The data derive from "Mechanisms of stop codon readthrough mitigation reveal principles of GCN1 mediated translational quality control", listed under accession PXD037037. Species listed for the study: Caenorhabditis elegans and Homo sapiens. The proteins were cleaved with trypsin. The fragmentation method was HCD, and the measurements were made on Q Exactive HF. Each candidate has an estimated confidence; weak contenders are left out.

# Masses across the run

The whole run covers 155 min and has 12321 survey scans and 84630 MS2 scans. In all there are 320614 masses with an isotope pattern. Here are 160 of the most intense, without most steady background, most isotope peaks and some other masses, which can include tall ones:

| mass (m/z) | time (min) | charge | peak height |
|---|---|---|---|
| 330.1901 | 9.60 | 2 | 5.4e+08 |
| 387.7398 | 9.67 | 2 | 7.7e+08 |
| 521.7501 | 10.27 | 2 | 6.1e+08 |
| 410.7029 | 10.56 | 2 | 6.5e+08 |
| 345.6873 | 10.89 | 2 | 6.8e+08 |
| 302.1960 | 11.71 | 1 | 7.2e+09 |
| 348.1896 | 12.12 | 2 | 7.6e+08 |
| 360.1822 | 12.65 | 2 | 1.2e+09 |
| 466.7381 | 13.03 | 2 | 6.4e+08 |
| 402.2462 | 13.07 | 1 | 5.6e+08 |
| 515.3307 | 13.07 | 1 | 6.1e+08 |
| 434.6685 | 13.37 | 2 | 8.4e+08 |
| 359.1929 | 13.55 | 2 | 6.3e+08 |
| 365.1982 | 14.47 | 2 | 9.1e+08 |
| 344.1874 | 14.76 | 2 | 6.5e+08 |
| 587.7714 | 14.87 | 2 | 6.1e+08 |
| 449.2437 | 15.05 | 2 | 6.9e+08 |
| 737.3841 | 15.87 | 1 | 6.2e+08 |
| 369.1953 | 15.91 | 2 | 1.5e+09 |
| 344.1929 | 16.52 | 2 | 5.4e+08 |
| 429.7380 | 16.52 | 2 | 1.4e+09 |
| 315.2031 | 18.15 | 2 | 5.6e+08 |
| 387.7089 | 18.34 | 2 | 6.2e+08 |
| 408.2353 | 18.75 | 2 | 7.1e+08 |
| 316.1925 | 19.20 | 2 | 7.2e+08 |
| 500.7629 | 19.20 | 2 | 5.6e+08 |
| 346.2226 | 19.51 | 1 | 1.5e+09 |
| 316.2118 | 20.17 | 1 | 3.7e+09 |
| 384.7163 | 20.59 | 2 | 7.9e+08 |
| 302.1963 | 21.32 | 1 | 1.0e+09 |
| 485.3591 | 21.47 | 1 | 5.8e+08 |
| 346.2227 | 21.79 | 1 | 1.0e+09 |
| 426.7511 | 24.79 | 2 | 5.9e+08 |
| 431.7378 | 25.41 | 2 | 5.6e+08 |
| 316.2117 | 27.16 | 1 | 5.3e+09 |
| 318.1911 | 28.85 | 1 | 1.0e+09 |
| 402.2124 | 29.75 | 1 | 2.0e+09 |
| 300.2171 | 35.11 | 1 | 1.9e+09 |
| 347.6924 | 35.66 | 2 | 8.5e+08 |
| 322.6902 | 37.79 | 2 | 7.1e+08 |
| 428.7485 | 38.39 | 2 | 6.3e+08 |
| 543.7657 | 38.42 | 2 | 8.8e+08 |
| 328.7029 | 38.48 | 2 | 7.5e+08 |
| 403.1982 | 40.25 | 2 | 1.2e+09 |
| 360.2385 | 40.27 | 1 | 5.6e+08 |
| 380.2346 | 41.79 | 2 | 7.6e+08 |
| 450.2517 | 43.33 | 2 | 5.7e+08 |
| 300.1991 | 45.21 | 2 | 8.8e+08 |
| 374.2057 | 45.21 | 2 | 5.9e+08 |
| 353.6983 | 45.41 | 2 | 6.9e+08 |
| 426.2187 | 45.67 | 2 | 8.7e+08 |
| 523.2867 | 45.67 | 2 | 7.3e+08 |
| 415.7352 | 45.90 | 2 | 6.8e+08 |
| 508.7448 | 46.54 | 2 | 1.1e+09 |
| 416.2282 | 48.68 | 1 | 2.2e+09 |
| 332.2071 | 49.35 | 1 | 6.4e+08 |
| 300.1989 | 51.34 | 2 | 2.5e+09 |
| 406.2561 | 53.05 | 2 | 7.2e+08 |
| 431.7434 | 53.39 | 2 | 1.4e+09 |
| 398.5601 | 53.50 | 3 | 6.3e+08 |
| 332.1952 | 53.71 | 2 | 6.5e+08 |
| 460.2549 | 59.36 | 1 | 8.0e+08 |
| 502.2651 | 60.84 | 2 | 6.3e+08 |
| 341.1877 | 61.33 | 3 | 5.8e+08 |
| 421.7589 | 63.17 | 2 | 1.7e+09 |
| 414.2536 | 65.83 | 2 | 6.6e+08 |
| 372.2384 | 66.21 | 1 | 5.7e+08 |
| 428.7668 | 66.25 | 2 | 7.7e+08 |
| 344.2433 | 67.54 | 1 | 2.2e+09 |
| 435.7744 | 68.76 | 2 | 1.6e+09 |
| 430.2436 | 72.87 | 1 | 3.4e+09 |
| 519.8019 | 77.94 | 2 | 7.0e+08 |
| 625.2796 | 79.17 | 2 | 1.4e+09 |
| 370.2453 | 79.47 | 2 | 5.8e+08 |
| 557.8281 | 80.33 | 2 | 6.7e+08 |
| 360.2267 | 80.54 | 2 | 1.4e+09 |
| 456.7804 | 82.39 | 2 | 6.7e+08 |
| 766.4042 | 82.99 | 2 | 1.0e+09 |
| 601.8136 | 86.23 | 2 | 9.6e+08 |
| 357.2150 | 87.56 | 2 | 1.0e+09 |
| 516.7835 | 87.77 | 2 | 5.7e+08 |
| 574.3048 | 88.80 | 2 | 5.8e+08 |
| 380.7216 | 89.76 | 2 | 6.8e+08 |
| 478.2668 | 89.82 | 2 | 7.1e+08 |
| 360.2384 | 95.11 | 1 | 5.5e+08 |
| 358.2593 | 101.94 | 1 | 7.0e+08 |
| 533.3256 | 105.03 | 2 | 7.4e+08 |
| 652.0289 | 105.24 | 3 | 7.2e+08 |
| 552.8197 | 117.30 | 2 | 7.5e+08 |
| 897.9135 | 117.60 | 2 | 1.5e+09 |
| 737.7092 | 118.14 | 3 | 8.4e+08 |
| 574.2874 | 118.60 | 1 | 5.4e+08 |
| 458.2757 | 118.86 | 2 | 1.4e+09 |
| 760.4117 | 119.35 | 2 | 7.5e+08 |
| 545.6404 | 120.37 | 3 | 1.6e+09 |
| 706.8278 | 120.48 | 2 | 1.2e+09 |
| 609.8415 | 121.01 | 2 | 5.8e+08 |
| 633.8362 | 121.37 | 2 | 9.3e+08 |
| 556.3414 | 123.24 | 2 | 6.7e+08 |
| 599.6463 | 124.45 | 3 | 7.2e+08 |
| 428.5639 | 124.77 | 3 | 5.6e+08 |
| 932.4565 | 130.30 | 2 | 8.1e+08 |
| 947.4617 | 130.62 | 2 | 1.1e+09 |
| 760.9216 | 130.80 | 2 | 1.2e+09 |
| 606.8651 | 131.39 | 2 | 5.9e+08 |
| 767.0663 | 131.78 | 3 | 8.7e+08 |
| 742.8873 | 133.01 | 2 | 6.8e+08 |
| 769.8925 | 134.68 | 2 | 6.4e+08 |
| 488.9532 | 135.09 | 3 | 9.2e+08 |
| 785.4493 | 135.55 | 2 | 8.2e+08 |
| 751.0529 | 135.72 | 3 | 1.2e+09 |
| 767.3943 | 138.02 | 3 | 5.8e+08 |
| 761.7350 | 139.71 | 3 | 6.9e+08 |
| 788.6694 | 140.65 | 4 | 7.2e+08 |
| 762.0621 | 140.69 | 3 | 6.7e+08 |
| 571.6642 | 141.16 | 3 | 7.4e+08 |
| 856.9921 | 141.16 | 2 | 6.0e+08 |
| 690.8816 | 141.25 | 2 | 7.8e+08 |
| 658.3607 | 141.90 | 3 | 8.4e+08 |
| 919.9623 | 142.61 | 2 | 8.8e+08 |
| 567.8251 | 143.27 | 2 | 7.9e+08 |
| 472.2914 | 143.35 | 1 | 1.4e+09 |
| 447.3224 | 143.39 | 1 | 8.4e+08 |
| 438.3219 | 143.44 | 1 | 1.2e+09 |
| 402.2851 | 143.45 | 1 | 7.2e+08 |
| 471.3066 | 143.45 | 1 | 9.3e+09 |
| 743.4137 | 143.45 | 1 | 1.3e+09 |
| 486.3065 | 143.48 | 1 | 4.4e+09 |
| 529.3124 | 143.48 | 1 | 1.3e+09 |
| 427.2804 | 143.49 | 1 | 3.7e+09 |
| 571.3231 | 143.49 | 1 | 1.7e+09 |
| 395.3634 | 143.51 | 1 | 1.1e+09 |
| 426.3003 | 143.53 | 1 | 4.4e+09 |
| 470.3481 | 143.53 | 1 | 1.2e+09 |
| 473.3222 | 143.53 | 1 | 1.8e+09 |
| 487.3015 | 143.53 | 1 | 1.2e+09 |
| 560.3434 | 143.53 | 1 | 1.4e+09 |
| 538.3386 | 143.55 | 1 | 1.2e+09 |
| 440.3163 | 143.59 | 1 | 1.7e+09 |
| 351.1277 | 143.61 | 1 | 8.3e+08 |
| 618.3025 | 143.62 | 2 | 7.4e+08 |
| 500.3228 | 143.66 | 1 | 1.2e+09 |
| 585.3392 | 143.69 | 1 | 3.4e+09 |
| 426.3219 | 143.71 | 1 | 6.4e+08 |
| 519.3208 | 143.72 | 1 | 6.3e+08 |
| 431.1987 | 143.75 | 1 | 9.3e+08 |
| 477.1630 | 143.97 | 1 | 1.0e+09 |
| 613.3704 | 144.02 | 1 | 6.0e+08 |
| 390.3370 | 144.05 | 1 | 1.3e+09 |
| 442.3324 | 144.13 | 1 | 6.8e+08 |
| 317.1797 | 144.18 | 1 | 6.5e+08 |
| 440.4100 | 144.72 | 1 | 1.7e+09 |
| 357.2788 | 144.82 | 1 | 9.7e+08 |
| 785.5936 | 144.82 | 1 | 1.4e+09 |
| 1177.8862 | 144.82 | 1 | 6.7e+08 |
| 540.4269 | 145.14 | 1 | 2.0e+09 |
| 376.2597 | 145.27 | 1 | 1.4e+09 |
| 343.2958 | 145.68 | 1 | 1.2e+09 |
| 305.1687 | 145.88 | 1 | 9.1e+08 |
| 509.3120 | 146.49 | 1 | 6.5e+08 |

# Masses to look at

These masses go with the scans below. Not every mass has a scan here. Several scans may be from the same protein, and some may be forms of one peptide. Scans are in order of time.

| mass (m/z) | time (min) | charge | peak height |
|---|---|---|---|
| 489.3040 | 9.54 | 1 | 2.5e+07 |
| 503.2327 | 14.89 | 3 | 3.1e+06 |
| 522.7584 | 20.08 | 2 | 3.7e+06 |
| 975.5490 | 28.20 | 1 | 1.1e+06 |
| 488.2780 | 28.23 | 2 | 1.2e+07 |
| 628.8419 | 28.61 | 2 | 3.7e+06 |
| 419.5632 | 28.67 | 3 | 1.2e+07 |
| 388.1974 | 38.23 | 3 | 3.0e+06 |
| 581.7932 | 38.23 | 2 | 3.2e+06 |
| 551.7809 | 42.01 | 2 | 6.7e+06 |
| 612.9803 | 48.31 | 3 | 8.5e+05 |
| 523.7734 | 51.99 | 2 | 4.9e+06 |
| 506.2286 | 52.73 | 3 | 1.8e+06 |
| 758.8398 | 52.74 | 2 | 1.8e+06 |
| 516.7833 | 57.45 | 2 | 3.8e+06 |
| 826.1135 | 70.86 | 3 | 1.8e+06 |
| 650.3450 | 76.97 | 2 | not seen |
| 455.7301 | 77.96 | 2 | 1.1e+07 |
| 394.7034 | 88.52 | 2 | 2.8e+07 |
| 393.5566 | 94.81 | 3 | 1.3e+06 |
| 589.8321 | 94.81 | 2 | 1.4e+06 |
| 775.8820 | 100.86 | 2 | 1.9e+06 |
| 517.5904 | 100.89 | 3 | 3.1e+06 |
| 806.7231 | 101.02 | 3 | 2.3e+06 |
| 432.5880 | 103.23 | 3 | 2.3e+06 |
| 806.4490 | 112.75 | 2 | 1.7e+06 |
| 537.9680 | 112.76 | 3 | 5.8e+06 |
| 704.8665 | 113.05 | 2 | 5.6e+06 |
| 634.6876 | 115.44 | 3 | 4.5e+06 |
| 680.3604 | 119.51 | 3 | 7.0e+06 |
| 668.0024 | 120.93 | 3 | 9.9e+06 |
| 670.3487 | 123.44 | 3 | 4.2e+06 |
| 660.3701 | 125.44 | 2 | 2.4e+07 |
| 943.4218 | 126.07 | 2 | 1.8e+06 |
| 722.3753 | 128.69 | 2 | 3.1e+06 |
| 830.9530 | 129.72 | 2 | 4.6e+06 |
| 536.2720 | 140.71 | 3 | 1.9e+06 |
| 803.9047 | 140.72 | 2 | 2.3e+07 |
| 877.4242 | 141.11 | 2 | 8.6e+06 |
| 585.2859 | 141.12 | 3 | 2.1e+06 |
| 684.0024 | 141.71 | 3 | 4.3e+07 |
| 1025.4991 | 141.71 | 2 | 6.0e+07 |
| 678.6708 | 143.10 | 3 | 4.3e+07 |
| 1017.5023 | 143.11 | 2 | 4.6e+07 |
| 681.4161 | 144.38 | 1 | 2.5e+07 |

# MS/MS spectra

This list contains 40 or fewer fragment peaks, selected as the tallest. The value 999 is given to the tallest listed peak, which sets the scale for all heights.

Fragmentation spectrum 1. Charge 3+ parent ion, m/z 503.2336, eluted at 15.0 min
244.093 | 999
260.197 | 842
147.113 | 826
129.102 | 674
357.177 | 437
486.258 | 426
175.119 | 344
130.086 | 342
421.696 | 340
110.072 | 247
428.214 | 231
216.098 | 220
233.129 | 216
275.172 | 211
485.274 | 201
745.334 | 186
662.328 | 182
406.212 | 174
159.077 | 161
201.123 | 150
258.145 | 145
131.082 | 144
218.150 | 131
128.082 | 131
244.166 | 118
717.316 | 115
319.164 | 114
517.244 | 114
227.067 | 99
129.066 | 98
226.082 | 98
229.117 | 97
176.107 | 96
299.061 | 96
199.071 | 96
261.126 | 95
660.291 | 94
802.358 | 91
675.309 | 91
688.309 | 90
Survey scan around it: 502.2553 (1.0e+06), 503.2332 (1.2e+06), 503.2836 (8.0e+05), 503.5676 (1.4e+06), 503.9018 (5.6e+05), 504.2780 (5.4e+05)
Best match: ASTREDGEGAQMGAK (confident)
Protein: proline--tRNA ligase (pars-1, Q22620)
Identified fragments:
147.113: y1
218.150: y2
275.172: y3
406.212: y4
662.328: y7
675.309: y13^2
159.077: b2
660.291: b6
717.316: b7
129.102: y1-H2O
130.086: y1-NH3
201.123: y2-NH3
258.145: y3-NH3
517.244: y5-NH3
131.082: a2
226.082: internal GEG-H2O
244.093: internal GEG

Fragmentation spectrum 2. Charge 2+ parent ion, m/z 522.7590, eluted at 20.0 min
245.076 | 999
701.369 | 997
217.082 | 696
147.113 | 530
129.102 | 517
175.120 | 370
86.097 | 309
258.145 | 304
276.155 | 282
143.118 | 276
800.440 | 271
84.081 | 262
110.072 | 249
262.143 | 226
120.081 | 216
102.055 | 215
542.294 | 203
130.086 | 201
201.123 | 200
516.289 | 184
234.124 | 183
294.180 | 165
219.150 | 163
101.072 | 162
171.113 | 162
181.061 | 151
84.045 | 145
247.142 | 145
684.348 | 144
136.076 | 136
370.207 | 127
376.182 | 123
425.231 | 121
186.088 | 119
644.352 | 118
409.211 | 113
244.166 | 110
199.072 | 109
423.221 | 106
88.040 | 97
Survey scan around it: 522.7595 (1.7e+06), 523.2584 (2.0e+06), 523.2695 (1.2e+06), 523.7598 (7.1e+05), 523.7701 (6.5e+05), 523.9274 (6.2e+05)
Best match: DEVGQQNVR (confident)
Protein: TEP1-F (tep-1, Q7YTU0)
Identified fragments:
175.120: y1
516.289: y4
644.352: y5
701.369: y6
800.440: y7
245.076: b2
684.348: y6-NH3
88.040: a1
217.082: a2
84.045: immonium E-H2O
101.072: immonium Q
102.055: immonium E

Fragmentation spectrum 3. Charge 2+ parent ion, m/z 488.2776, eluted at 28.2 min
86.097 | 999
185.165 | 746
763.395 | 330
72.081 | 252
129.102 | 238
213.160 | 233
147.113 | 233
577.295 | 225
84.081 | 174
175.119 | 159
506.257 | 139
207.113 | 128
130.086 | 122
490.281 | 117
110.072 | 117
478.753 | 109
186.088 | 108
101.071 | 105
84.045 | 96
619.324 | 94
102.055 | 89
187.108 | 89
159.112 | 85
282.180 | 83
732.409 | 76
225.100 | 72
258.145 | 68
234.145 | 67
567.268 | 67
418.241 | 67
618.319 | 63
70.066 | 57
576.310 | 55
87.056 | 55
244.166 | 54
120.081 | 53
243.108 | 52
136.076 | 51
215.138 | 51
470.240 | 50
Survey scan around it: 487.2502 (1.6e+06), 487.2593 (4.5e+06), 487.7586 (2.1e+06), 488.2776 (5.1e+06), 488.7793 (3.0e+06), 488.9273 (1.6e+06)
Best match: IVSVAGGGTSK (confident)
Protein: TEP1-F (tep-1, Q7YTU0)
Identified fragments:
147.113: y1
234.145: y2
506.257: y6
577.295: y7
763.395: y9
213.160: b2
129.102: y1-H2O
130.086: y1-NH3
282.180: b3-H2O
185.165: a2
159.112: internal VS-CO
186.088: internal AGG
187.108: internal VS
243.108: internal AGGG
258.145: internal SVA
72.081: immonium V
84.081: immonium K-NH3
86.097: immonium L/I

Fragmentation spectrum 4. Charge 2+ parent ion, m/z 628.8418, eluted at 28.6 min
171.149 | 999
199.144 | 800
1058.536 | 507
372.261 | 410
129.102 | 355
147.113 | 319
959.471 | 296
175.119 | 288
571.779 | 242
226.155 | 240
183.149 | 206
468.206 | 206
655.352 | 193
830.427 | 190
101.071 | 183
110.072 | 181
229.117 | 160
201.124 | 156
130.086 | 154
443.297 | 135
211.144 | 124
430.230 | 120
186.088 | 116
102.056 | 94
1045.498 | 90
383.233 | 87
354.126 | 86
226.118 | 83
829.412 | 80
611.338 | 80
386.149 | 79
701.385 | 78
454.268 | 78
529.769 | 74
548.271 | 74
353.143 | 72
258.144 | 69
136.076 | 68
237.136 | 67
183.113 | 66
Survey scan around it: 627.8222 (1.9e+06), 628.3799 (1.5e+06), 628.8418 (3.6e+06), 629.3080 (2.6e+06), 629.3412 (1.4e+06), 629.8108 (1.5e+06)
Best match: VVVEEEEAPKK (confident)
Protein: SAP domain-containing protein (acin-1, P91156)
Identified fragments:
147.113: y1
372.261: y3
443.297: y4
701.385: y6
830.427: y7
959.471: y8
1058.536: y9
529.769: y9^2
199.144: b2
129.102: y1-H2O
130.086: y1-NH3
171.149: a2
201.124: internal VE-CO
226.155: internal PK
229.117: internal VE
102.056: immonium E

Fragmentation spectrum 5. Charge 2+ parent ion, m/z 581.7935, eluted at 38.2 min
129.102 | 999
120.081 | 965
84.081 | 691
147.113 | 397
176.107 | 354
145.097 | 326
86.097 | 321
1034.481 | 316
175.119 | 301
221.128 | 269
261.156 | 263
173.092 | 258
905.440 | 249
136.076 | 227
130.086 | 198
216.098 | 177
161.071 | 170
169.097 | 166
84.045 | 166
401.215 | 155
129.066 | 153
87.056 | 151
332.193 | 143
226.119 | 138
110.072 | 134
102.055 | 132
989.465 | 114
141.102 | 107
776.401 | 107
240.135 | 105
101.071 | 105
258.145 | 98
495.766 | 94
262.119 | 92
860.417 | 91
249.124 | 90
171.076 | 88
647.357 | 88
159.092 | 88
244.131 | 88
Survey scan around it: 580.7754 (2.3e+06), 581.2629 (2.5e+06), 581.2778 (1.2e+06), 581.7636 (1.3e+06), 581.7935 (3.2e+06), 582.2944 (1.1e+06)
Best match: KEEELMVER (confident)
Protein: TEP1-F (tep-1, Q7YTU0)
Identified fragments:
175.119: y1
647.357: y5
776.401: y6
905.440: y7
1034.481: y8
258.145: b2
240.135: b2-H2O
84.045: immonium E-H2O
84.081: immonium K-NH3
86.097: immonium L/I
102.055: immonium E

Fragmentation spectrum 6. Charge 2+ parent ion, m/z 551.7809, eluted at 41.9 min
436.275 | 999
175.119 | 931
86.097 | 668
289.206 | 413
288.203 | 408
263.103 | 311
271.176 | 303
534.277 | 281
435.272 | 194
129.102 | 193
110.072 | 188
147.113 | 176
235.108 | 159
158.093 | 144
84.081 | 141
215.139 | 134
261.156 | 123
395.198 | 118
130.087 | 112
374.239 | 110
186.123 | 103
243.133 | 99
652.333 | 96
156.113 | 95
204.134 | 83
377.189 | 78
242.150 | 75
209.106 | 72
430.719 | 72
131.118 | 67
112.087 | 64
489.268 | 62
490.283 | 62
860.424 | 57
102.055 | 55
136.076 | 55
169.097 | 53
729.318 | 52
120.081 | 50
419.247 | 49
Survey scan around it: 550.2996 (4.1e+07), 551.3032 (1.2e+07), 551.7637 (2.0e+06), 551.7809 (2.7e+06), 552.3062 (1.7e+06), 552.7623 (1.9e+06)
Best match: IEAHYDIGGK (confident)
Protein: TEP1-F (tep-1, Q7YTU0)
Identified fragments:
147.113: y1
204.134: y2
261.156: y3
374.239: y4
489.268: y5
652.333: y6
395.198: y7^2
860.424: y8
430.719: y8^2
243.133: b2
729.318: b6
129.102: y1-H2O
130.087: y1-NH3
186.123: y2-H2O
215.139: a2
84.081: immonium K-NH3
86.097: immonium L/I
102.055: immonium E
110.072: immonium H
136.076: immonium Y

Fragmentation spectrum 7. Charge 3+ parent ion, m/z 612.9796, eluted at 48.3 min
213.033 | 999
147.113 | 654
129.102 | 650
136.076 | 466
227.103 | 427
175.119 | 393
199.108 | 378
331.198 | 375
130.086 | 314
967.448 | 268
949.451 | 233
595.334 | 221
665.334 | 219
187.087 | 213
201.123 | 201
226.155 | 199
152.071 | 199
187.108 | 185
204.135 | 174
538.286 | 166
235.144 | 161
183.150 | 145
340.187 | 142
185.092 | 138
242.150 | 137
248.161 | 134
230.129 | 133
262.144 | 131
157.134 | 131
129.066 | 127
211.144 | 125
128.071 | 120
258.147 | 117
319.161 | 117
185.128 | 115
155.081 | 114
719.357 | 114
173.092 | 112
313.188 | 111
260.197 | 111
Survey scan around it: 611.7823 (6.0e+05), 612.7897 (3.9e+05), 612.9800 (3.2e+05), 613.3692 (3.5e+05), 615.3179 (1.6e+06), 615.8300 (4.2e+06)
Best match: PEPKPEPITETEASPSK (probable)
Protein: SAP domain-containing protein (acin-1, P91156)
Identified fragments:
147.113: y1
331.198: y3
719.357: y7
949.451: y9
227.103: b2
129.102: y1-H2O
130.086: y1-NH3
313.188: y3-H2O
199.108: a2
340.187: internal EPI
538.286: internal PEPIT

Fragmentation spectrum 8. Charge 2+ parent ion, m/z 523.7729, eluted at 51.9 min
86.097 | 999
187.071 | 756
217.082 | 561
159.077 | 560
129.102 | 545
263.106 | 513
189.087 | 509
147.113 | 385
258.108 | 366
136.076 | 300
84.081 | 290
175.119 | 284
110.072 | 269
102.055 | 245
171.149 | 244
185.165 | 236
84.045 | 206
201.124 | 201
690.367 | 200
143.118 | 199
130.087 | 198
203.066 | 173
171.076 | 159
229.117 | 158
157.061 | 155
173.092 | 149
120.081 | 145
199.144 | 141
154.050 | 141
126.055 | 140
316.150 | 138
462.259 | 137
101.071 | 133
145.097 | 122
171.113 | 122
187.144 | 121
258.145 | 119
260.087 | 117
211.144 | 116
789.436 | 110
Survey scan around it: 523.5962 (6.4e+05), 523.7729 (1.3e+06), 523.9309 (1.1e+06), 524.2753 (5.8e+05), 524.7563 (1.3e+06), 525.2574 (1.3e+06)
Best match: DAAVEVSVEK (confident)
Protein: SAP domain-containing protein (acin-1, P91156)
Identified fragments:
147.113: y1
462.259: y4
690.367: y6
789.436: y7
187.071: b2
258.108: b3
129.102: y1-H2O
130.087: y1-NH3
258.145: y2-H2O
159.077: a2
316.150: internal EVS
84.045: immonium E-H2O
84.081: immonium K-NH3
102.055: immonium E

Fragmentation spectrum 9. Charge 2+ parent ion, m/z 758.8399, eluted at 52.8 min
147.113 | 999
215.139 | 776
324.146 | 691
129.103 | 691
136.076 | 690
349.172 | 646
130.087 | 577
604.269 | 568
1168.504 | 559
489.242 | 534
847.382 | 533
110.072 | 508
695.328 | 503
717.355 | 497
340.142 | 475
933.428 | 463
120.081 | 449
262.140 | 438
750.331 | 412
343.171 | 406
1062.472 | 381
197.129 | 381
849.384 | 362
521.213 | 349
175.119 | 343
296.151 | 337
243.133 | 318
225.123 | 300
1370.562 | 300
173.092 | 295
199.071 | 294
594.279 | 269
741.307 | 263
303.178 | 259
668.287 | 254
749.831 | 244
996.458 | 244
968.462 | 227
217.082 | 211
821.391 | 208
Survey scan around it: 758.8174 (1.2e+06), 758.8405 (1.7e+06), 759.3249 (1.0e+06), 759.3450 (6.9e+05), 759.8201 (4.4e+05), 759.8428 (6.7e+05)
Best match: RADNSFSAFGDSDK (probable)
Protein: TEP1-F (tep-1, Q7YTU0)
Identified fragments:
147.113: y1
262.140: y2
349.172: y3
668.287: y6
343.171: b3
849.384: b8
996.458: b9
1168.504: b11
1370.562: b13
129.103: y1-H2O
130.087: y1-NH3
821.391: a8
968.462: a9
749.831: prec-H2O^2
750.331: prec-NH3^2
120.081: immonium F

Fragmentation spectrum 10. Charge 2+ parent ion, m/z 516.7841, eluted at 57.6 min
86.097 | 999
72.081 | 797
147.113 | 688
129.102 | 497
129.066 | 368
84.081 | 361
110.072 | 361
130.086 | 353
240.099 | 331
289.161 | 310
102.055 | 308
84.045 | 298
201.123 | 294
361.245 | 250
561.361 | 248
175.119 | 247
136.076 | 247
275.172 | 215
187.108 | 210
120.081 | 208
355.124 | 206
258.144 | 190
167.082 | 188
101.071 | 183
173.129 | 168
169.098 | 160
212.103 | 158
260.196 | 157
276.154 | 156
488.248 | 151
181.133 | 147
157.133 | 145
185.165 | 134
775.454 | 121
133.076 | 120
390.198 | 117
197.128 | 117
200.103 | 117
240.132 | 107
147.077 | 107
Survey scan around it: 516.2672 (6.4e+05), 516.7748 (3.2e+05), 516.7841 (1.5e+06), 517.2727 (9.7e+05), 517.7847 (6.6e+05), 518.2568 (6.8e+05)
Best match: EQDVTVTLK (confident)
Protein: TEP1-F (tep-1, Q7YTU0)
Identified fragments:
147.113: y1
260.196: y2
361.245: y3
561.361: y5
775.454: y7
129.102: y1-H2O
130.086: y1-NH3
240.099: b2-H2O
355.124: b3-H2O
102.055: a1
173.129: internal VT-CO
201.123: internal VT
72.081: immonium V
84.045: immonium E-H2O
84.081: immonium K-NH3
86.097: immonium L/I
101.071: immonium Q

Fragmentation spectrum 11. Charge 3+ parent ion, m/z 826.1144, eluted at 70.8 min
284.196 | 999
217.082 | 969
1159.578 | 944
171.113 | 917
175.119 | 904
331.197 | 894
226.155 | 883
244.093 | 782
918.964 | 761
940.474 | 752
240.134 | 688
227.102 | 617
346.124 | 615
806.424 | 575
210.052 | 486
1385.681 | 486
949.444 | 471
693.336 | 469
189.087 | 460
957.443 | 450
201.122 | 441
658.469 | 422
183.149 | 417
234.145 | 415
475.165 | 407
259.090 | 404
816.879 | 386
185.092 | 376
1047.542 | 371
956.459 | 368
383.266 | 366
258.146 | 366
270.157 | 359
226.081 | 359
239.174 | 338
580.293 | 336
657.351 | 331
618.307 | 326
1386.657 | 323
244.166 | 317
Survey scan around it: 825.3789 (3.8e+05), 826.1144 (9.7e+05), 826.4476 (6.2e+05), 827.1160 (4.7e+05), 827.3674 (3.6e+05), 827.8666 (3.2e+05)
Best match: VAIVEKPEPKPEPITETEASPSK (probable)
Protein: SAP domain-containing protein (acin-1, P91156)
Identified fragments:
234.145: y2
331.197: y3
618.307: y6
949.444: y9
1159.578: y11
580.293: y11^2
1385.681: y13
693.336: y13^2
918.964: y17^2
1047.542: y19^2
171.113: b2
284.196: b3
383.266: b4

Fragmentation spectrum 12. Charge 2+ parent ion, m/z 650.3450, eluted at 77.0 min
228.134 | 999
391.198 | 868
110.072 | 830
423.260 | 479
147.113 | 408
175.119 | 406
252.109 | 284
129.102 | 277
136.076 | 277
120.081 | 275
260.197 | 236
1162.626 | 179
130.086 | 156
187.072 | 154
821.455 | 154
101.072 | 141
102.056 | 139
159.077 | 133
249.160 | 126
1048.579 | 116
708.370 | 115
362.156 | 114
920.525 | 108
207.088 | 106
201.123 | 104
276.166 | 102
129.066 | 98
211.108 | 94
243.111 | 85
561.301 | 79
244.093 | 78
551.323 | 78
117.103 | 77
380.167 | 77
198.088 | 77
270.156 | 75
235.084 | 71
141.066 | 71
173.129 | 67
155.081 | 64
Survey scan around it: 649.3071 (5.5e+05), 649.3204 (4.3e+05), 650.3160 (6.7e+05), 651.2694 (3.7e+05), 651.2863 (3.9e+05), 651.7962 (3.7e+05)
Best match: HNQVLFGTIDR (confident)
Protein: Nuclear pore complex protein Nup98-Nup96 (npp-10, G5EEH9)
Identified fragments:
175.119: y1
561.301: y5
708.370: y6
821.455: y7
920.525: y8
1048.579: y9
1162.626: y10
252.109: b2
380.167: b3
235.084: b2-NH3
362.156: b3-H2O
101.072: immonium Q
110.072: immonium H
120.081: immonium F

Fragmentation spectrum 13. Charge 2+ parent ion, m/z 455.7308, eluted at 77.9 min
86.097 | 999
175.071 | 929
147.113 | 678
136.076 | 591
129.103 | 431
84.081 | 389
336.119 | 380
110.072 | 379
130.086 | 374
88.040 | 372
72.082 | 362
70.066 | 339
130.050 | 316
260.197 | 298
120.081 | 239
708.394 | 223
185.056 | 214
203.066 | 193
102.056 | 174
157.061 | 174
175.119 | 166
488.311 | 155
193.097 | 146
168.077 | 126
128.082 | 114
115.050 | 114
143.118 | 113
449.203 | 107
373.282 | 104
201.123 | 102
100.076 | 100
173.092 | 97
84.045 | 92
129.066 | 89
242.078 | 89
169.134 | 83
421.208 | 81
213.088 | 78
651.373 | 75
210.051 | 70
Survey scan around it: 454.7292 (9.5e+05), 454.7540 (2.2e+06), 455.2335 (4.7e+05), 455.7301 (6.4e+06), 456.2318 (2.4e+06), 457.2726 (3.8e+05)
Best match: DSGYDLLK (confident)
Protein: TEP1-F (tep-1, Q7YTU0)
Identified fragments:
147.113: y1
260.197: y2
373.282: y3
488.311: y4
651.373: y5
708.394: y6
203.066: b2
129.103: y1-H2O
130.086: y1-NH3
185.056: b2-H2O
242.078: b3-H2O
88.040: a1
175.071: a2
336.119: internal GYD
449.203: internal GYDL
84.081: immonium K-NH3
86.097: immonium L/I
136.076: immonium Y

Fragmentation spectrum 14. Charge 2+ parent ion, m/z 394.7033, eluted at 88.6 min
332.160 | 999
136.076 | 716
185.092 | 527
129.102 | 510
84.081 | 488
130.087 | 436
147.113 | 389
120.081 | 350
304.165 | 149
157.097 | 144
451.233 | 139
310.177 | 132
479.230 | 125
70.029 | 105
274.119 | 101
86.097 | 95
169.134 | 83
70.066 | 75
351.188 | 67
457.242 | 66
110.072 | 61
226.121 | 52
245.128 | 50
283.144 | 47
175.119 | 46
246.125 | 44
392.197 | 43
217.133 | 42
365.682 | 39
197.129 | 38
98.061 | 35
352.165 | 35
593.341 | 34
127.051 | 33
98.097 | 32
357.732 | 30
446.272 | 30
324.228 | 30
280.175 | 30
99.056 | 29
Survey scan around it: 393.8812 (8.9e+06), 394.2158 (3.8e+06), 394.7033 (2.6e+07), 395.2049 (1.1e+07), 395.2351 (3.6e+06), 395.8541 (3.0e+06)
Best match: no reliable match

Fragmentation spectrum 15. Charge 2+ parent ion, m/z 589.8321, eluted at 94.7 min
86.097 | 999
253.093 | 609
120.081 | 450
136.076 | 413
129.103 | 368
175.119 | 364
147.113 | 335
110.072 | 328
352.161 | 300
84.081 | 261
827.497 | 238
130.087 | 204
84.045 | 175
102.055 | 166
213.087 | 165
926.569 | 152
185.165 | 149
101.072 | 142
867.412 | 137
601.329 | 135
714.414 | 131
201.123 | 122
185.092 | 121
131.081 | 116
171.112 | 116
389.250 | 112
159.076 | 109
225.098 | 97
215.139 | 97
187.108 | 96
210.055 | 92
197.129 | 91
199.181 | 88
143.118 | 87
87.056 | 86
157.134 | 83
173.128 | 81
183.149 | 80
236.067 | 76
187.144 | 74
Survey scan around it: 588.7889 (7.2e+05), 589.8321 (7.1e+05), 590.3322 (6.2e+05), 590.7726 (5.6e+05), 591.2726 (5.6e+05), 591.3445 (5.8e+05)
Best match: DHVILPDLTR (confident)
Protein: Protein zwilch homolog (zwl-1, Q95XP9)
Identified fragments:
175.119: y1
389.250: y3
601.329: y5
714.414: y6
827.497: y7
926.569: y8
253.093: b2
352.161: b3
225.098: a2
185.092: internal PD-CO
187.144: internal LT-CO
197.129: internal LT-H2O
213.087: internal PD
215.139: internal LT
86.097: immonium L/I
110.072: immonium H

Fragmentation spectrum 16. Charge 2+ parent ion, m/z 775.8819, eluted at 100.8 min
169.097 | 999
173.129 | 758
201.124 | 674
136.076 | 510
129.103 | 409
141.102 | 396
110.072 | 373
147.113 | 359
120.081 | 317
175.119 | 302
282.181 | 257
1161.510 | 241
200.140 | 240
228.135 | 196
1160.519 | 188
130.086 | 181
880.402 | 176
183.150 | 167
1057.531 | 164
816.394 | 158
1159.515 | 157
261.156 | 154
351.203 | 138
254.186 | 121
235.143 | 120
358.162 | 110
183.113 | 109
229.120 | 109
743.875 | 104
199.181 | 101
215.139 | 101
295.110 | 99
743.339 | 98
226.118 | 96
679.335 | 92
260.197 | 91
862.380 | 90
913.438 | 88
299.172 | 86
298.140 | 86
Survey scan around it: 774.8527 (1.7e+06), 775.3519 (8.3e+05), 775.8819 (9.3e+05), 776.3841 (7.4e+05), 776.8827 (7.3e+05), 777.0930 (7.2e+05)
Best match: SLLDEIHTAM(ox)YNK (probable)
Protein: proline--tRNA ligase (pars-1, Q22620)
Identified fragments:
147.113: y1
261.156: y2
743.339: y6
880.402: y7
201.124: b2
129.103: y1-H2O
130.086: y1-NH3
862.380: y7-H2O
183.113: b2-H2O
173.129: a2
743.875: prec-CH4SO^2
358.162: internal LDE
110.072: immonium H
136.076: immonium Y

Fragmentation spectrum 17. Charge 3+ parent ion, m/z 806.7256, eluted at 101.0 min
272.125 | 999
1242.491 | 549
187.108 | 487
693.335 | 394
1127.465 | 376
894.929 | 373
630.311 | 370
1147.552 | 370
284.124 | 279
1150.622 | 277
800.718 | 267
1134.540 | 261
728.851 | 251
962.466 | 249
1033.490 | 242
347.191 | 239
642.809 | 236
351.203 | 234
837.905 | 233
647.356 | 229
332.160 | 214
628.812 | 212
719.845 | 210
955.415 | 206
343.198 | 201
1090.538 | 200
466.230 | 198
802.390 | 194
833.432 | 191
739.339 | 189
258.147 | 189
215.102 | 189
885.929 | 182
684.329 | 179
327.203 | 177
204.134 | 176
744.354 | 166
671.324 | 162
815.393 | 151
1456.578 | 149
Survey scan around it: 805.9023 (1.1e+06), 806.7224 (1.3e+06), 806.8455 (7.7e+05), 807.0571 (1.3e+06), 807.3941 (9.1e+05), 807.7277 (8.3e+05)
Best match: TREFLWQEGHTAFANPADAEK (confident)
Protein: proline--tRNA ligase (pars-1, Q22620)
Identified fragments:
347.191: y3
630.311: y6
744.354: y7
815.393: y8
962.466: y9
1033.490: y10
1134.540: y11
647.356: b5
833.432: b6
1090.538: b8
1147.552: b9
642.809: b10^2
693.335: b11^2
728.851: b12^2
802.390: b13^2
837.905: b14^2
894.929: b15^2
258.147: y2-H2O
684.329: b11-H2O^2
719.845: b12-H2O^2
885.929: b15-H2O^2
800.718: prec-H2O^3
284.124: internal PAD

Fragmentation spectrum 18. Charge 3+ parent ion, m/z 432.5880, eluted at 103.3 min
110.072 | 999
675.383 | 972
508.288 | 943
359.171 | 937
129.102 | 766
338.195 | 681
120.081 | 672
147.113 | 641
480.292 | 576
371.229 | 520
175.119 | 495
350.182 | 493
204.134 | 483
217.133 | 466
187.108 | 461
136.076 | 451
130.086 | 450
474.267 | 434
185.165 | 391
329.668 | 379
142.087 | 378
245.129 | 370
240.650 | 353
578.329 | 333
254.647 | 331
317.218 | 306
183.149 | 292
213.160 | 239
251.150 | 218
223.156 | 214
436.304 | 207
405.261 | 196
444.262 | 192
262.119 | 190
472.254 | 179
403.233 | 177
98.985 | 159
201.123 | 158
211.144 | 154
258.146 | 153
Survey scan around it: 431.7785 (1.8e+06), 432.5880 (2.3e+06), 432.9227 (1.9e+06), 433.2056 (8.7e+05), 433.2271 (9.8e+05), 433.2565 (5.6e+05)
Best match: K(cm)AIHIPFNLGK (likely)
Protein: Serine carboxypeptidase ctsa-1.1 (ctsa-1.1, P52717), if the peptide is right
Identified fragments:
147.113: y1
204.134: y2
317.218: y3
578.329: y5
675.383: y6
338.195: y6^2
258.146: b2
371.229: b3
508.288: b4
254.647: b4^2
129.102: y1-H2O
130.086: y1-NH3
187.108: y2-NH3
480.292: a4
183.149: internal IP-CO
211.144: internal IP
217.133: internal PF-CO
223.156: internal IH-CO
245.129: internal PF
251.150: internal IH
262.119: internal FN
359.171: internal PFN
472.254: internal IPFN
110.072: immonium H
120.081: immonium F

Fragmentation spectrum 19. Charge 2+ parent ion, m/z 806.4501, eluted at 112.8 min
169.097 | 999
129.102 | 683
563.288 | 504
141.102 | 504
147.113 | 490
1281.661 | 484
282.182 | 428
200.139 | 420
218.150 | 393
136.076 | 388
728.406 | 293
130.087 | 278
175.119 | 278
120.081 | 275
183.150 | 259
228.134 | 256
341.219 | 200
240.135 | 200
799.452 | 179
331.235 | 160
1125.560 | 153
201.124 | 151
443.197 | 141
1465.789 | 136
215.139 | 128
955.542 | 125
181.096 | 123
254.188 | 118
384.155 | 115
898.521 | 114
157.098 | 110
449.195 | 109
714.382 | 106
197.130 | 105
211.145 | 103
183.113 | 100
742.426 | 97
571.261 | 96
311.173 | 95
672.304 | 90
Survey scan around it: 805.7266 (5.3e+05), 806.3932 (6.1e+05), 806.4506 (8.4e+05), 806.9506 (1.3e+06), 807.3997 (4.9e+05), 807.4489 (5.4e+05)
Best match: GVPIRFEVGPNDLAK (confident)
Protein: proline--tRNA ligase (pars-1, Q22620)
Identified fragments:
147.113: y1
218.150: y2
331.235: y3
714.382: y7
728.406: y13^2
157.098: b2
799.452: b7
898.521: b8
955.542: b9
1281.661: b12
1465.789: b14
130.087: y1-NH3
200.139: y2-H2O
201.124: y2-NH3
129.102: a2
384.155: internal GPND
742.426: internal PIRFEV
120.081: immonium F

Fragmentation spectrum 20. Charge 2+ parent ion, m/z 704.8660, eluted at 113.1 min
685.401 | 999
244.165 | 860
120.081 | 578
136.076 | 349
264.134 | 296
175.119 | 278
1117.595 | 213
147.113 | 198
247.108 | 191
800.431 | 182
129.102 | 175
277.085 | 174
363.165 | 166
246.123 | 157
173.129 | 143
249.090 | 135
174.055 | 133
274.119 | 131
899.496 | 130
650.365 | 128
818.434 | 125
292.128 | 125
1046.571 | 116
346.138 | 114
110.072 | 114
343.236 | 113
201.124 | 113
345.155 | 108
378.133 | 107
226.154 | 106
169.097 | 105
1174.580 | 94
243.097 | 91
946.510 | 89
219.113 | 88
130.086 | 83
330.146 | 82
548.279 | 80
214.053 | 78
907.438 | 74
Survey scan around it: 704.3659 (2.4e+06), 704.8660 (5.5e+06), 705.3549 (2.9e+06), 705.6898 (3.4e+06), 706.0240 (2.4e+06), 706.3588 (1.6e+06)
Best match: QYAFVDPNVISR (confident)
Protein: TEP1-F (tep-1, Q7YTU0)
Identified fragments:
175.119: y1
685.401: y6
800.431: y7
899.496: y8
1046.571: y9
1117.595: y10
292.128: b2
363.165: b3
274.119: b2-H2O
345.155: b3-H2O
346.138: b3-NH3
264.134: a2
173.129: internal IS-CO
201.124: internal IS
219.113: internal AF
120.081: immonium F
136.076: immonium Y

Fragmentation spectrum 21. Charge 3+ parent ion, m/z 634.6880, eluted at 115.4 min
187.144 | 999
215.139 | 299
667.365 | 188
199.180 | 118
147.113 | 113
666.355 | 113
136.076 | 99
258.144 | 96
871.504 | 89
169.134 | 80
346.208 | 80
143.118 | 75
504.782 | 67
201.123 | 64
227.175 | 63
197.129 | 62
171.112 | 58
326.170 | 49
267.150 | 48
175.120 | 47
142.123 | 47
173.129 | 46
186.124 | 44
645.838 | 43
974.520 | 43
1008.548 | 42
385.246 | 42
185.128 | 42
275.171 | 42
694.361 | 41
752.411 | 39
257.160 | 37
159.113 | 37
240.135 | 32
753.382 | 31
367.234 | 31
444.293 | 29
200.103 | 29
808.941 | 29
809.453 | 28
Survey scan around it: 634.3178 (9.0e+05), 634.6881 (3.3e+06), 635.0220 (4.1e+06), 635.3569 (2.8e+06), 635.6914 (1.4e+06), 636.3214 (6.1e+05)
Best match: unknown

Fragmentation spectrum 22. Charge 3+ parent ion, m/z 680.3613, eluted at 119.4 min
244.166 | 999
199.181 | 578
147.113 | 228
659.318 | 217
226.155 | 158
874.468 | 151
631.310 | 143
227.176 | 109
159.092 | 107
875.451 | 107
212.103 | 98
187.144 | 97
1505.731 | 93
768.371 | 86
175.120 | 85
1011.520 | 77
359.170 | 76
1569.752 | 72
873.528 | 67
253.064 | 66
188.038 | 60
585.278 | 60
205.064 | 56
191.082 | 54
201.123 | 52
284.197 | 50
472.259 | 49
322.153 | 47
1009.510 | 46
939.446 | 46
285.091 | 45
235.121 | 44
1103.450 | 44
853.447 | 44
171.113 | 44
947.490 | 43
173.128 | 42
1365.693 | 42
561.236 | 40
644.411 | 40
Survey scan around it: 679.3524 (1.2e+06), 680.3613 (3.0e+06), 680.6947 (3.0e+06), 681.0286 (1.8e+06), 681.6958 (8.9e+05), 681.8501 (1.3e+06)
Best match: IIGM(ox)ENIQIHPTAFVDPK (probable)
Protein: fumarate reductase (NADH) (CELE_F48E8.3, Q09567)
Identified fragments:
147.113: y1
244.166: y2
874.468: y8
1011.520: y9
227.176: b2
284.197: b3
226.155: y2-H2O
199.181: a2
171.113: internal IG
205.064: internal GM(ox)
235.121: internal HP
631.310: internal PTAFVD

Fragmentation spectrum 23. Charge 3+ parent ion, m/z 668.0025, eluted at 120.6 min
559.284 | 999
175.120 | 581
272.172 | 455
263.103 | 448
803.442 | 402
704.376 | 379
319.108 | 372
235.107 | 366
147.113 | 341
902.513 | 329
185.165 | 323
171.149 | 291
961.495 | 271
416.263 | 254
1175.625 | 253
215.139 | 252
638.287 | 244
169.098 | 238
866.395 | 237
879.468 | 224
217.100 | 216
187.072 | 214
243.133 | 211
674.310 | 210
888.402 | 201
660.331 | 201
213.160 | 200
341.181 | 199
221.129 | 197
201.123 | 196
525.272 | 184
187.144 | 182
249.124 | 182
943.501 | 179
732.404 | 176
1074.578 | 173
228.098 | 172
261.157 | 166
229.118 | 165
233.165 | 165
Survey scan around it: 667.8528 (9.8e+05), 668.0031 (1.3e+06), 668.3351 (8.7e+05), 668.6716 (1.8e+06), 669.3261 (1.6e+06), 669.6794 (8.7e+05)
Best match: FDAEQVHTLTSIEDLQR (probable)
Protein: TEP1-F (tep-1, Q7YTU0)
Identified fragments:
175.120: y1
416.263: y3
660.331: y5
961.495: y8
1074.578: y9
1175.625: y10
263.103: b2
235.107: a2

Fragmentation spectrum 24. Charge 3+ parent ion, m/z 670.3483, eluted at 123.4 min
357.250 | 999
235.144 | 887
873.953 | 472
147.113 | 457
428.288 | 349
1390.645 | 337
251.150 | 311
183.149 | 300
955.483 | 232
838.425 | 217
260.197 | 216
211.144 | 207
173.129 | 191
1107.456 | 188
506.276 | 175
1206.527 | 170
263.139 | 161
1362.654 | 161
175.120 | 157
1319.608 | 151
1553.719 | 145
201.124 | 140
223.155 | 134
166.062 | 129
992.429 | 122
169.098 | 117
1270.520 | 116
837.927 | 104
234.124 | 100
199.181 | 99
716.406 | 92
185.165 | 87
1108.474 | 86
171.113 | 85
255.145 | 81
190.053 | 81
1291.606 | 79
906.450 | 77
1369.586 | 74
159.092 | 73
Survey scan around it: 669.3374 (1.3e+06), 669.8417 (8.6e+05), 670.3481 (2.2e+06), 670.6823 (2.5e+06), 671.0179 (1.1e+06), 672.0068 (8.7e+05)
Best match: VYGEEYRLEDDVIAPLK (confident)
Protein: Mediator of RNA polymerase II transcription subunit 7 (let-49, Q95Q17)
Identified fragments:
147.113: y1
260.197: y2
357.250: y3
428.288: y4
716.406: y12^2
873.953: y15^2
955.483: y16^2
263.139: b2
1369.586: b11
235.144: a2
169.098: internal AP
183.149: internal PL-CO
211.144: internal PL

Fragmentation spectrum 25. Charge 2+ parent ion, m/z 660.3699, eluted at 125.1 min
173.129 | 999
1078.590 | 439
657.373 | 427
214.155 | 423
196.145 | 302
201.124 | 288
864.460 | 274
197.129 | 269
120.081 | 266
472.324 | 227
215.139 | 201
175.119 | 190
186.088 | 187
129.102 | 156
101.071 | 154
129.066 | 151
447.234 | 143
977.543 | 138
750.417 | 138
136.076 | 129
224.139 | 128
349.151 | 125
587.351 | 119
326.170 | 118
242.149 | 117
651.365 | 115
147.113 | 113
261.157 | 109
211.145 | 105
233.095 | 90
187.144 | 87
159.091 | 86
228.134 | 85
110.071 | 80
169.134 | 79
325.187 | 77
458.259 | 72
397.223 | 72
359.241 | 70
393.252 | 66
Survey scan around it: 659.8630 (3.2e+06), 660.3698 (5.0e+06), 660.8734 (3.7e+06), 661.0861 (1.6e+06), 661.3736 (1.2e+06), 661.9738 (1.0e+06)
Best match: QITLNYDIIAR (confident)
Protein: CC domain-containing protein (CELE_Y51H7C.13, A0A7R9SVJ0)
Identified fragments:
175.119: y1
359.241: y3
472.324: y4
587.351: y5
750.417: y6
864.460: y7
977.543: y8
1078.590: y9
242.149: b2
224.139: b2-H2O
325.187: b3-H2O
326.170: b3-NH3
101.071: a1
214.155: a2
651.365: prec-H2O^2
136.076: immonium Y

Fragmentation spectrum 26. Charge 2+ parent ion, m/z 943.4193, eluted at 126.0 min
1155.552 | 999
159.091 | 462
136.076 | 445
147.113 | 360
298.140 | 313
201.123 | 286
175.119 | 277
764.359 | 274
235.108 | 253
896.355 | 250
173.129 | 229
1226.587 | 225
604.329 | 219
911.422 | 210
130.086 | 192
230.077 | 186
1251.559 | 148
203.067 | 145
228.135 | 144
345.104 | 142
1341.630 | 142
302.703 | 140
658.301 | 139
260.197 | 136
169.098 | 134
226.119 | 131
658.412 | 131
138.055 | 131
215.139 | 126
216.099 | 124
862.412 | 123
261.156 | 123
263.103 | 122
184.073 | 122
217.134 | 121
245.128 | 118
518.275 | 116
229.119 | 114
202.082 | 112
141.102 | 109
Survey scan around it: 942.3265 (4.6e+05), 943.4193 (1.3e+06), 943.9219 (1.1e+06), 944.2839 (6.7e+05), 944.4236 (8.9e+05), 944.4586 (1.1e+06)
Best match: DSLNDDAPFFC(cam)SQEIK (confident)
Protein: TEP1-F (tep-1, Q7YTU0)
Identified fragments:
147.113: y1
260.197: y2
604.329: y5
764.359: y6
911.422: y7
1155.552: y9
1226.587: y10
203.067: b2
130.086: y1-NH3
298.140: b3-H2O
345.104: internal NDD

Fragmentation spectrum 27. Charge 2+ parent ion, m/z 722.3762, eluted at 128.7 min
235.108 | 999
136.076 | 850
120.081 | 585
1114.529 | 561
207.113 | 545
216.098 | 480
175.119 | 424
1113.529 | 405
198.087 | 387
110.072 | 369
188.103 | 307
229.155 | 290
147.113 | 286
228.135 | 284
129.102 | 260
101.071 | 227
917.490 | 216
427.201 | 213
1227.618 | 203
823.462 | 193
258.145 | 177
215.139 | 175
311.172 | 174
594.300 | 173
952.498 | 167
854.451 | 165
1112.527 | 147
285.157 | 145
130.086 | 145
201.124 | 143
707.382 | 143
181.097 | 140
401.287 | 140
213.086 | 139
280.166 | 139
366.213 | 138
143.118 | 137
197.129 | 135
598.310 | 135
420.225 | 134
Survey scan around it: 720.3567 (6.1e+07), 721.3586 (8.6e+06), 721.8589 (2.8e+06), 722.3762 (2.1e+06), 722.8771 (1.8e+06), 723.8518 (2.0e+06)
Best match: YAVQQFLNNHPL (confident)
Protein: Serine carboxypeptidase ctsa-1.1 (ctsa-1.1, P52717)
Identified fragments:
229.155: y2
366.213: y3
594.300: y5
707.382: y6
854.451: y7
235.108: b2
207.113: a2
101.071: immonium Q
110.072: immonium H
120.081: immonium F
136.076: immonium Y

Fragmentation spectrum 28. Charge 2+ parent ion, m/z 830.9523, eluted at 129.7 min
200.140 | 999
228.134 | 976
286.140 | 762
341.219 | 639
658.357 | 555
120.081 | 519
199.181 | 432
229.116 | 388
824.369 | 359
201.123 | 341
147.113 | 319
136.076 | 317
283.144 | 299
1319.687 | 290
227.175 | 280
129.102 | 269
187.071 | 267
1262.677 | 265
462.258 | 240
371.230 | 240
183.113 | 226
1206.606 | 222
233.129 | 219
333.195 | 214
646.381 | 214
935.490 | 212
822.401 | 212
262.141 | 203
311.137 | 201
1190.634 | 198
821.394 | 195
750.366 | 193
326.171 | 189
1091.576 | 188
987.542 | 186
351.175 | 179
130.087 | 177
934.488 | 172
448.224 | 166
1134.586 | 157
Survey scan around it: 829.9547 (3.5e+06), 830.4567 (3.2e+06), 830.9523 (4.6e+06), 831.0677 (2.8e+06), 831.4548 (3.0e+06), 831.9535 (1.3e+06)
Best match: VEGIFQNQVALSIDK (confident)
Protein: TEP1-F (tep-1, Q7YTU0)
Identified fragments:
147.113: y1
262.141: y2
462.258: y4
646.381: y6
987.542: y9
1262.677: y11
229.116: b2
286.140: b3
129.102: y1-H2O
130.087: y1-NH3
201.123: a2
371.230: internal VALS
120.081: immonium F

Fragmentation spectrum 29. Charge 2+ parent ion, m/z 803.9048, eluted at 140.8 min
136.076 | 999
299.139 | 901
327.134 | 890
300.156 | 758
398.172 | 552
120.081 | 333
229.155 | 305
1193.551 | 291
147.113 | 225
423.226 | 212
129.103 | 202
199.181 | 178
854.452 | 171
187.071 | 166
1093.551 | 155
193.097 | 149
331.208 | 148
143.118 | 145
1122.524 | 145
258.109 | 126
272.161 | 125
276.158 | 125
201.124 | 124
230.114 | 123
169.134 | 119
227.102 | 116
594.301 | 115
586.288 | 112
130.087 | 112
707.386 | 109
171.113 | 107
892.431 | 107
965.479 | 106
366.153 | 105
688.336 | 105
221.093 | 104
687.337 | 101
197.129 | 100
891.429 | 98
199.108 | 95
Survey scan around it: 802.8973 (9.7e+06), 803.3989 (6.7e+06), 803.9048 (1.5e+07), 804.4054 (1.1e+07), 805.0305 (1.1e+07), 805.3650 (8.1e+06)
Compared with scan 27, this peptide measures about 163.06 Da heavier. Recurring here: scan 27's y2, y5, y6 and y7. Shifted by that mass: that scan's b2 to 398.172 (b3 here).
Best match: YYAVQQFLNNHPL (confident)
Protein: Serine carboxypeptidase ctsa-1.1 (ctsa-1.1, P52717)
Identified fragments:
229.155: y2
594.301: y5
707.386: y6
854.452: y7
327.134: b2
398.172: b3
965.479: y8-NH3
1093.551: y9-NH3
299.139: a2
143.118: internal AV-CO
171.113: internal AV
366.153: internal NNH
120.081: immonium F
136.076: immonium Y

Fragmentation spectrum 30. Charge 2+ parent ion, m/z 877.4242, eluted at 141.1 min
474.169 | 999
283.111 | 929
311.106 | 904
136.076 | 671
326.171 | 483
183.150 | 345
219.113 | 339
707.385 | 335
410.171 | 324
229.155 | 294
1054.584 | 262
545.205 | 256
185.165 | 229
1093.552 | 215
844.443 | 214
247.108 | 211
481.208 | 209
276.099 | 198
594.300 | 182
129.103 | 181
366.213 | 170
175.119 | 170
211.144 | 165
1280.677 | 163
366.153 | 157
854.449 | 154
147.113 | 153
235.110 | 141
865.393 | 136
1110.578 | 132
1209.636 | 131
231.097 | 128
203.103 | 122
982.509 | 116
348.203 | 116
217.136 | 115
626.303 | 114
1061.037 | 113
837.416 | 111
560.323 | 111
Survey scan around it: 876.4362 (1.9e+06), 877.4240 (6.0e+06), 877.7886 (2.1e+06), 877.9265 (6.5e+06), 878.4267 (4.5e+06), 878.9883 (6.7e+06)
Relative to scan 29, the neutral mass is about 147.04 Da heavier. Recurring here: scan 29's y2, y5, y6 and y7. Shifted by that mass: scan 29's b2 to 474.169 (b3 here), b3 to 545.205 (b4 here).
Best match: M(ox)YYAVQQFLNNHPL (confident)
Protein: Serine carboxypeptidase ctsa-1.1 (ctsa-1.1, P52717)
Identified fragments:
229.155: y2
366.213: y3
594.300: y5
707.385: y6
854.449: y7
982.509: y8
1110.578: y9
1209.636: y10
1280.677: y11
311.106: b2
474.169: b3
545.205: b4
211.144: y2-H2O
348.203: y3-H2O
1093.552: y9-NH3
247.108: b2-CH4SO
410.171: b3-CH4SO
481.208: b4-CH4SO
283.111: a2
235.110: internal YA
366.153: internal NNH
136.076: immonium Y

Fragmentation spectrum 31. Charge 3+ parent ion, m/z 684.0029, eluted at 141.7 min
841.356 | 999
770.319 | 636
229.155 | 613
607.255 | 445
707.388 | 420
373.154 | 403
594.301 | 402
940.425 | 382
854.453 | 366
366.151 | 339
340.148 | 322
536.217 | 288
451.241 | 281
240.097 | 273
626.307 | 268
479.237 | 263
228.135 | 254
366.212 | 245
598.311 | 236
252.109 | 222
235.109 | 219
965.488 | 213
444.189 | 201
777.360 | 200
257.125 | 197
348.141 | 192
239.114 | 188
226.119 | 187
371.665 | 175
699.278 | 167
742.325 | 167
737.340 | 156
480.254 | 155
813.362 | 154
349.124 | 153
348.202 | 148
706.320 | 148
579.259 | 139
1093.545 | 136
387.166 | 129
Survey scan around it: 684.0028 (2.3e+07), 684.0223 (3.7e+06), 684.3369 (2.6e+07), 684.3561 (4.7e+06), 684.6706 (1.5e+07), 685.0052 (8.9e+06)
Against scan 30, the neutral mass is about 296.15 Da heavier. Shared peaks include scan 30's y2, y3, y5, y6 and y7. Moved by the same mass: that scan's b2 to 607.255 (b5 here), b3 to 770.319 (b6 here), b4 to 841.356 (b7 here).
Best match: APQM(ox)YYAVQQFLNNHPL (confident)
Protein: Serine carboxypeptidase ctsa-1.1 (ctsa-1.1, P52717)
Identified fragments:
229.155: y2
366.212: y3
480.254: y4
594.301: y5
707.388: y6
854.453: y7
444.189: b4
607.255: b5
770.319: b6
841.356: b7
940.425: b8
348.202: y3-H2O
965.488: y8-NH3
1093.545: y9-NH3
706.320: b6-CH4SO
777.360: b7-CH4SO
579.259: a5
742.325: a6
813.362: a7
226.119: internal PQ
228.135: internal VQ
235.109: internal YA
252.109: internal NH
257.125: internal QQ
366.151: internal NNH
373.154: internal PQM(ox)
479.237: internal LNNH
536.217: internal PQM(ox)Y
699.278: internal PQM(ox)YY

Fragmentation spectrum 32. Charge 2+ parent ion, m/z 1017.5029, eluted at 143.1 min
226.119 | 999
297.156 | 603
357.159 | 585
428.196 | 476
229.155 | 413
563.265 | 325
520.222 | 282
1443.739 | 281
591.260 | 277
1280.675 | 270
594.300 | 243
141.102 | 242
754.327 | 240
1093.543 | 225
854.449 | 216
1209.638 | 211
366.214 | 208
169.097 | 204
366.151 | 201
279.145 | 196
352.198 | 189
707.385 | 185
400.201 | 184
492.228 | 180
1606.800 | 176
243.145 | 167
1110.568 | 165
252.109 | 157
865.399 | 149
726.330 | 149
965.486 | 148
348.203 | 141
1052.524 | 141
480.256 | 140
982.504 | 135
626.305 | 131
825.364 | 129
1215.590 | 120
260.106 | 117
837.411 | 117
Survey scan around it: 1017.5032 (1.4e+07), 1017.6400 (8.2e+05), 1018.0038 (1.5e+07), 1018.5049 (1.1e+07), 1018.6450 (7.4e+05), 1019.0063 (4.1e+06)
Against scan 31, this peptide measures about 16.00 Da lighter. The peaks in common include scan 31's y2, y3, y4, y5, y6 and y7. Moved by the same mass: scan 31's b4 to 428.196, b5 to 591.260, b6 to 754.327, b7 to 825.364.
Best match: APQMYYAVQQFLNNHPL (confident)
Protein: Serine carboxypeptidase ctsa-1.1 (ctsa-1.1, P52717)
Identified fragments:
229.155: y2
366.214: y3
480.256: y4
594.300: y5
707.385: y6
854.449: y7
982.504: y8
1110.568: y9
1209.638: y10
1280.675: y11
1443.739: y12
1606.800: y13
169.097: b2
297.156: b3
428.196: b4
591.260: b5
754.327: b6
825.364: b7
348.203: y3-H2O
965.486: y8-NH3
1093.543: y9-NH3
279.145: b3-H2O
141.102: a2
400.201: a4
563.265: a5
726.330: a6
226.119: internal PQ
252.109: internal NH
260.106: internal QM
357.159: internal PQM
366.151: internal NNH
520.222: internal PQMY

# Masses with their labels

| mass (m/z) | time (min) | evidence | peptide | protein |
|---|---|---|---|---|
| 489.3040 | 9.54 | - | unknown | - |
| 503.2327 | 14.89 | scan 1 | ASTREDGEGAQMGAK | pars-1 |
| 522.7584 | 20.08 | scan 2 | DEVGQQNVR | tep-1 |
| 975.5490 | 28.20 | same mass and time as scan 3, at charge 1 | IVSVAGGGTSK | tep-1 |
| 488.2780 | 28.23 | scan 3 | IVSVAGGGTSK | tep-1 |
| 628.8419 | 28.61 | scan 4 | VVVEEEEAPKK | acin-1 |
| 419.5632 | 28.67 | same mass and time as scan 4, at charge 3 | VVVEEEEAPKK | acin-1 |
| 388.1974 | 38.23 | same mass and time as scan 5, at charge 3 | KEEELMVER | tep-1 |
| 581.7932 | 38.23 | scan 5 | KEEELMVER | tep-1 |
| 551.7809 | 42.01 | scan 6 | IEAHYDIGGK | tep-1 |
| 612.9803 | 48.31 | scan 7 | PEPKPEPITETEASPSK | acin-1 |
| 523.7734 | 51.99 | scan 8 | DAAVEVSVEK | acin-1 |
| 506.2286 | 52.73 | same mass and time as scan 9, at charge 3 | RADNSFSAFGDSDK | tep-1 |
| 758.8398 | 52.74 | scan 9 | RADNSFSAFGDSDK | tep-1 |
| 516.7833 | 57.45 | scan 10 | EQDVTVTLK | tep-1 |
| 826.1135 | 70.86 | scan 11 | VAIVEKPEPKPEPITETEASPSK | acin-1 |
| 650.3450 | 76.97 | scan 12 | HNQVLFGTIDR | npp-10 |
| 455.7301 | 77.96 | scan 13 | DSGYDLLK | tep-1 |
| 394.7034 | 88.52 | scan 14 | unknown | - |
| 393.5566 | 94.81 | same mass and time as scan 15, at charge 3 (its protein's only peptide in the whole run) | DHVILPDLTR | zwl-1 (rests on one peptide) |
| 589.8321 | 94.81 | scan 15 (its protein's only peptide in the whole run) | DHVILPDLTR | zwl-1 (rests on one peptide) |
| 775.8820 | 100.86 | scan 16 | SLLDEIHTAM(ox)YNK | pars-1 |
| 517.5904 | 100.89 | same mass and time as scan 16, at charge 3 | SLLDEIHTAM(ox)YNK | pars-1 |
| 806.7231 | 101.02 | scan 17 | TREFLWQEGHTAFANPADAEK | pars-1 |
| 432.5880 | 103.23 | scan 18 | K(cm)AIHIPFNLGK (uncertain) | ctsa-1.1, if the peptide is right |
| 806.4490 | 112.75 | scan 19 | GVPIRFEVGPNDLAK | pars-1 |
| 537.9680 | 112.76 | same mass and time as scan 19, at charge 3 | GVPIRFEVGPNDLAK | pars-1 |
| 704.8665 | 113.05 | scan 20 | QYAFVDPNVISR | tep-1 |
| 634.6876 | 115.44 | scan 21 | unknown | - |
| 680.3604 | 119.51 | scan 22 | IIGM(ox)ENIQIHPTAFVDPK | fumarate reductase (NADH) (Q09567) |
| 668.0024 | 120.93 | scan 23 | FDAEQVHTLTSIEDLQR | tep-1 |
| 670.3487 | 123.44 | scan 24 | VYGEEYRLEDDVIAPLK | let-49 |
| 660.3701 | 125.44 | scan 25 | QITLNYDIIAR | CC domain-containing protein (A0A7R9SVJ0) |
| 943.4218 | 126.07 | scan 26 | DSLNDDAPFFC(cam)SQEIK | tep-1 |
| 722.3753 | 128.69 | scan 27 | YAVQQFLNNHPL | ctsa-1.1 |
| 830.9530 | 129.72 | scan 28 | VEGIFQNQVALSIDK | tep-1 |
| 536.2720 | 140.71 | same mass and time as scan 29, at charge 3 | YYAVQQFLNNHPL | ctsa-1.1 |
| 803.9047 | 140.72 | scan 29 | YYAVQQFLNNHPL | ctsa-1.1 |
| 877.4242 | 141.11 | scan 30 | M(ox)YYAVQQFLNNHPL | ctsa-1.1 |
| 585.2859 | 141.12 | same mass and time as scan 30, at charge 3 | M(ox)YYAVQQFLNNHPL | ctsa-1.1 |
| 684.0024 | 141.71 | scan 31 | APQM(ox)YYAVQQFLNNHPL | ctsa-1.1 |
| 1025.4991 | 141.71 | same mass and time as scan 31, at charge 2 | APQM(ox)YYAVQQFLNNHPL | ctsa-1.1 |
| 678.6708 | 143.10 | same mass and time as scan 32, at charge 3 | APQMYYAVQQFLNNHPL | ctsa-1.1 |
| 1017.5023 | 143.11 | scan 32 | APQMYYAVQQFLNNHPL | ctsa-1.1 |
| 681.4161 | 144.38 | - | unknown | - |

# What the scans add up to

- Scans 1, 16, 17 and 19: 4 peptides of proline--tRNA ligase (pars-1, Q22620). These scans cover residues 239-259, 433-447, 474-486 and 531-545 of its 581 residues.
- Scans 2, 3, 5, 6, 9, 10, 13, 20, 23, 26 and 28: 11 peptides of TEP1-F (tep-1, Q7YTU0). These scans cover residues 304-312, 461-470, 584-598, 841-849, 853-860, 869-888, 1040-1053, 1072-1083, 1336-1351 and 1388-1404 of its 1516 residues.
- Scans 4, 7, 8 and 11: 4 peptides of SAP domain-containing protein (acin-1, P91156). These scans cover residues 137-159, 164-173 and 505-515 of its 580 residues.
- Scans 27, 29, 30, 31 and 32: 4 peptides of Serine carboxypeptidase ctsa-1.1 (ctsa-1.1, P52717). These scans cover residues 453-469 of its 469 residues. Scan 18 may belong here too.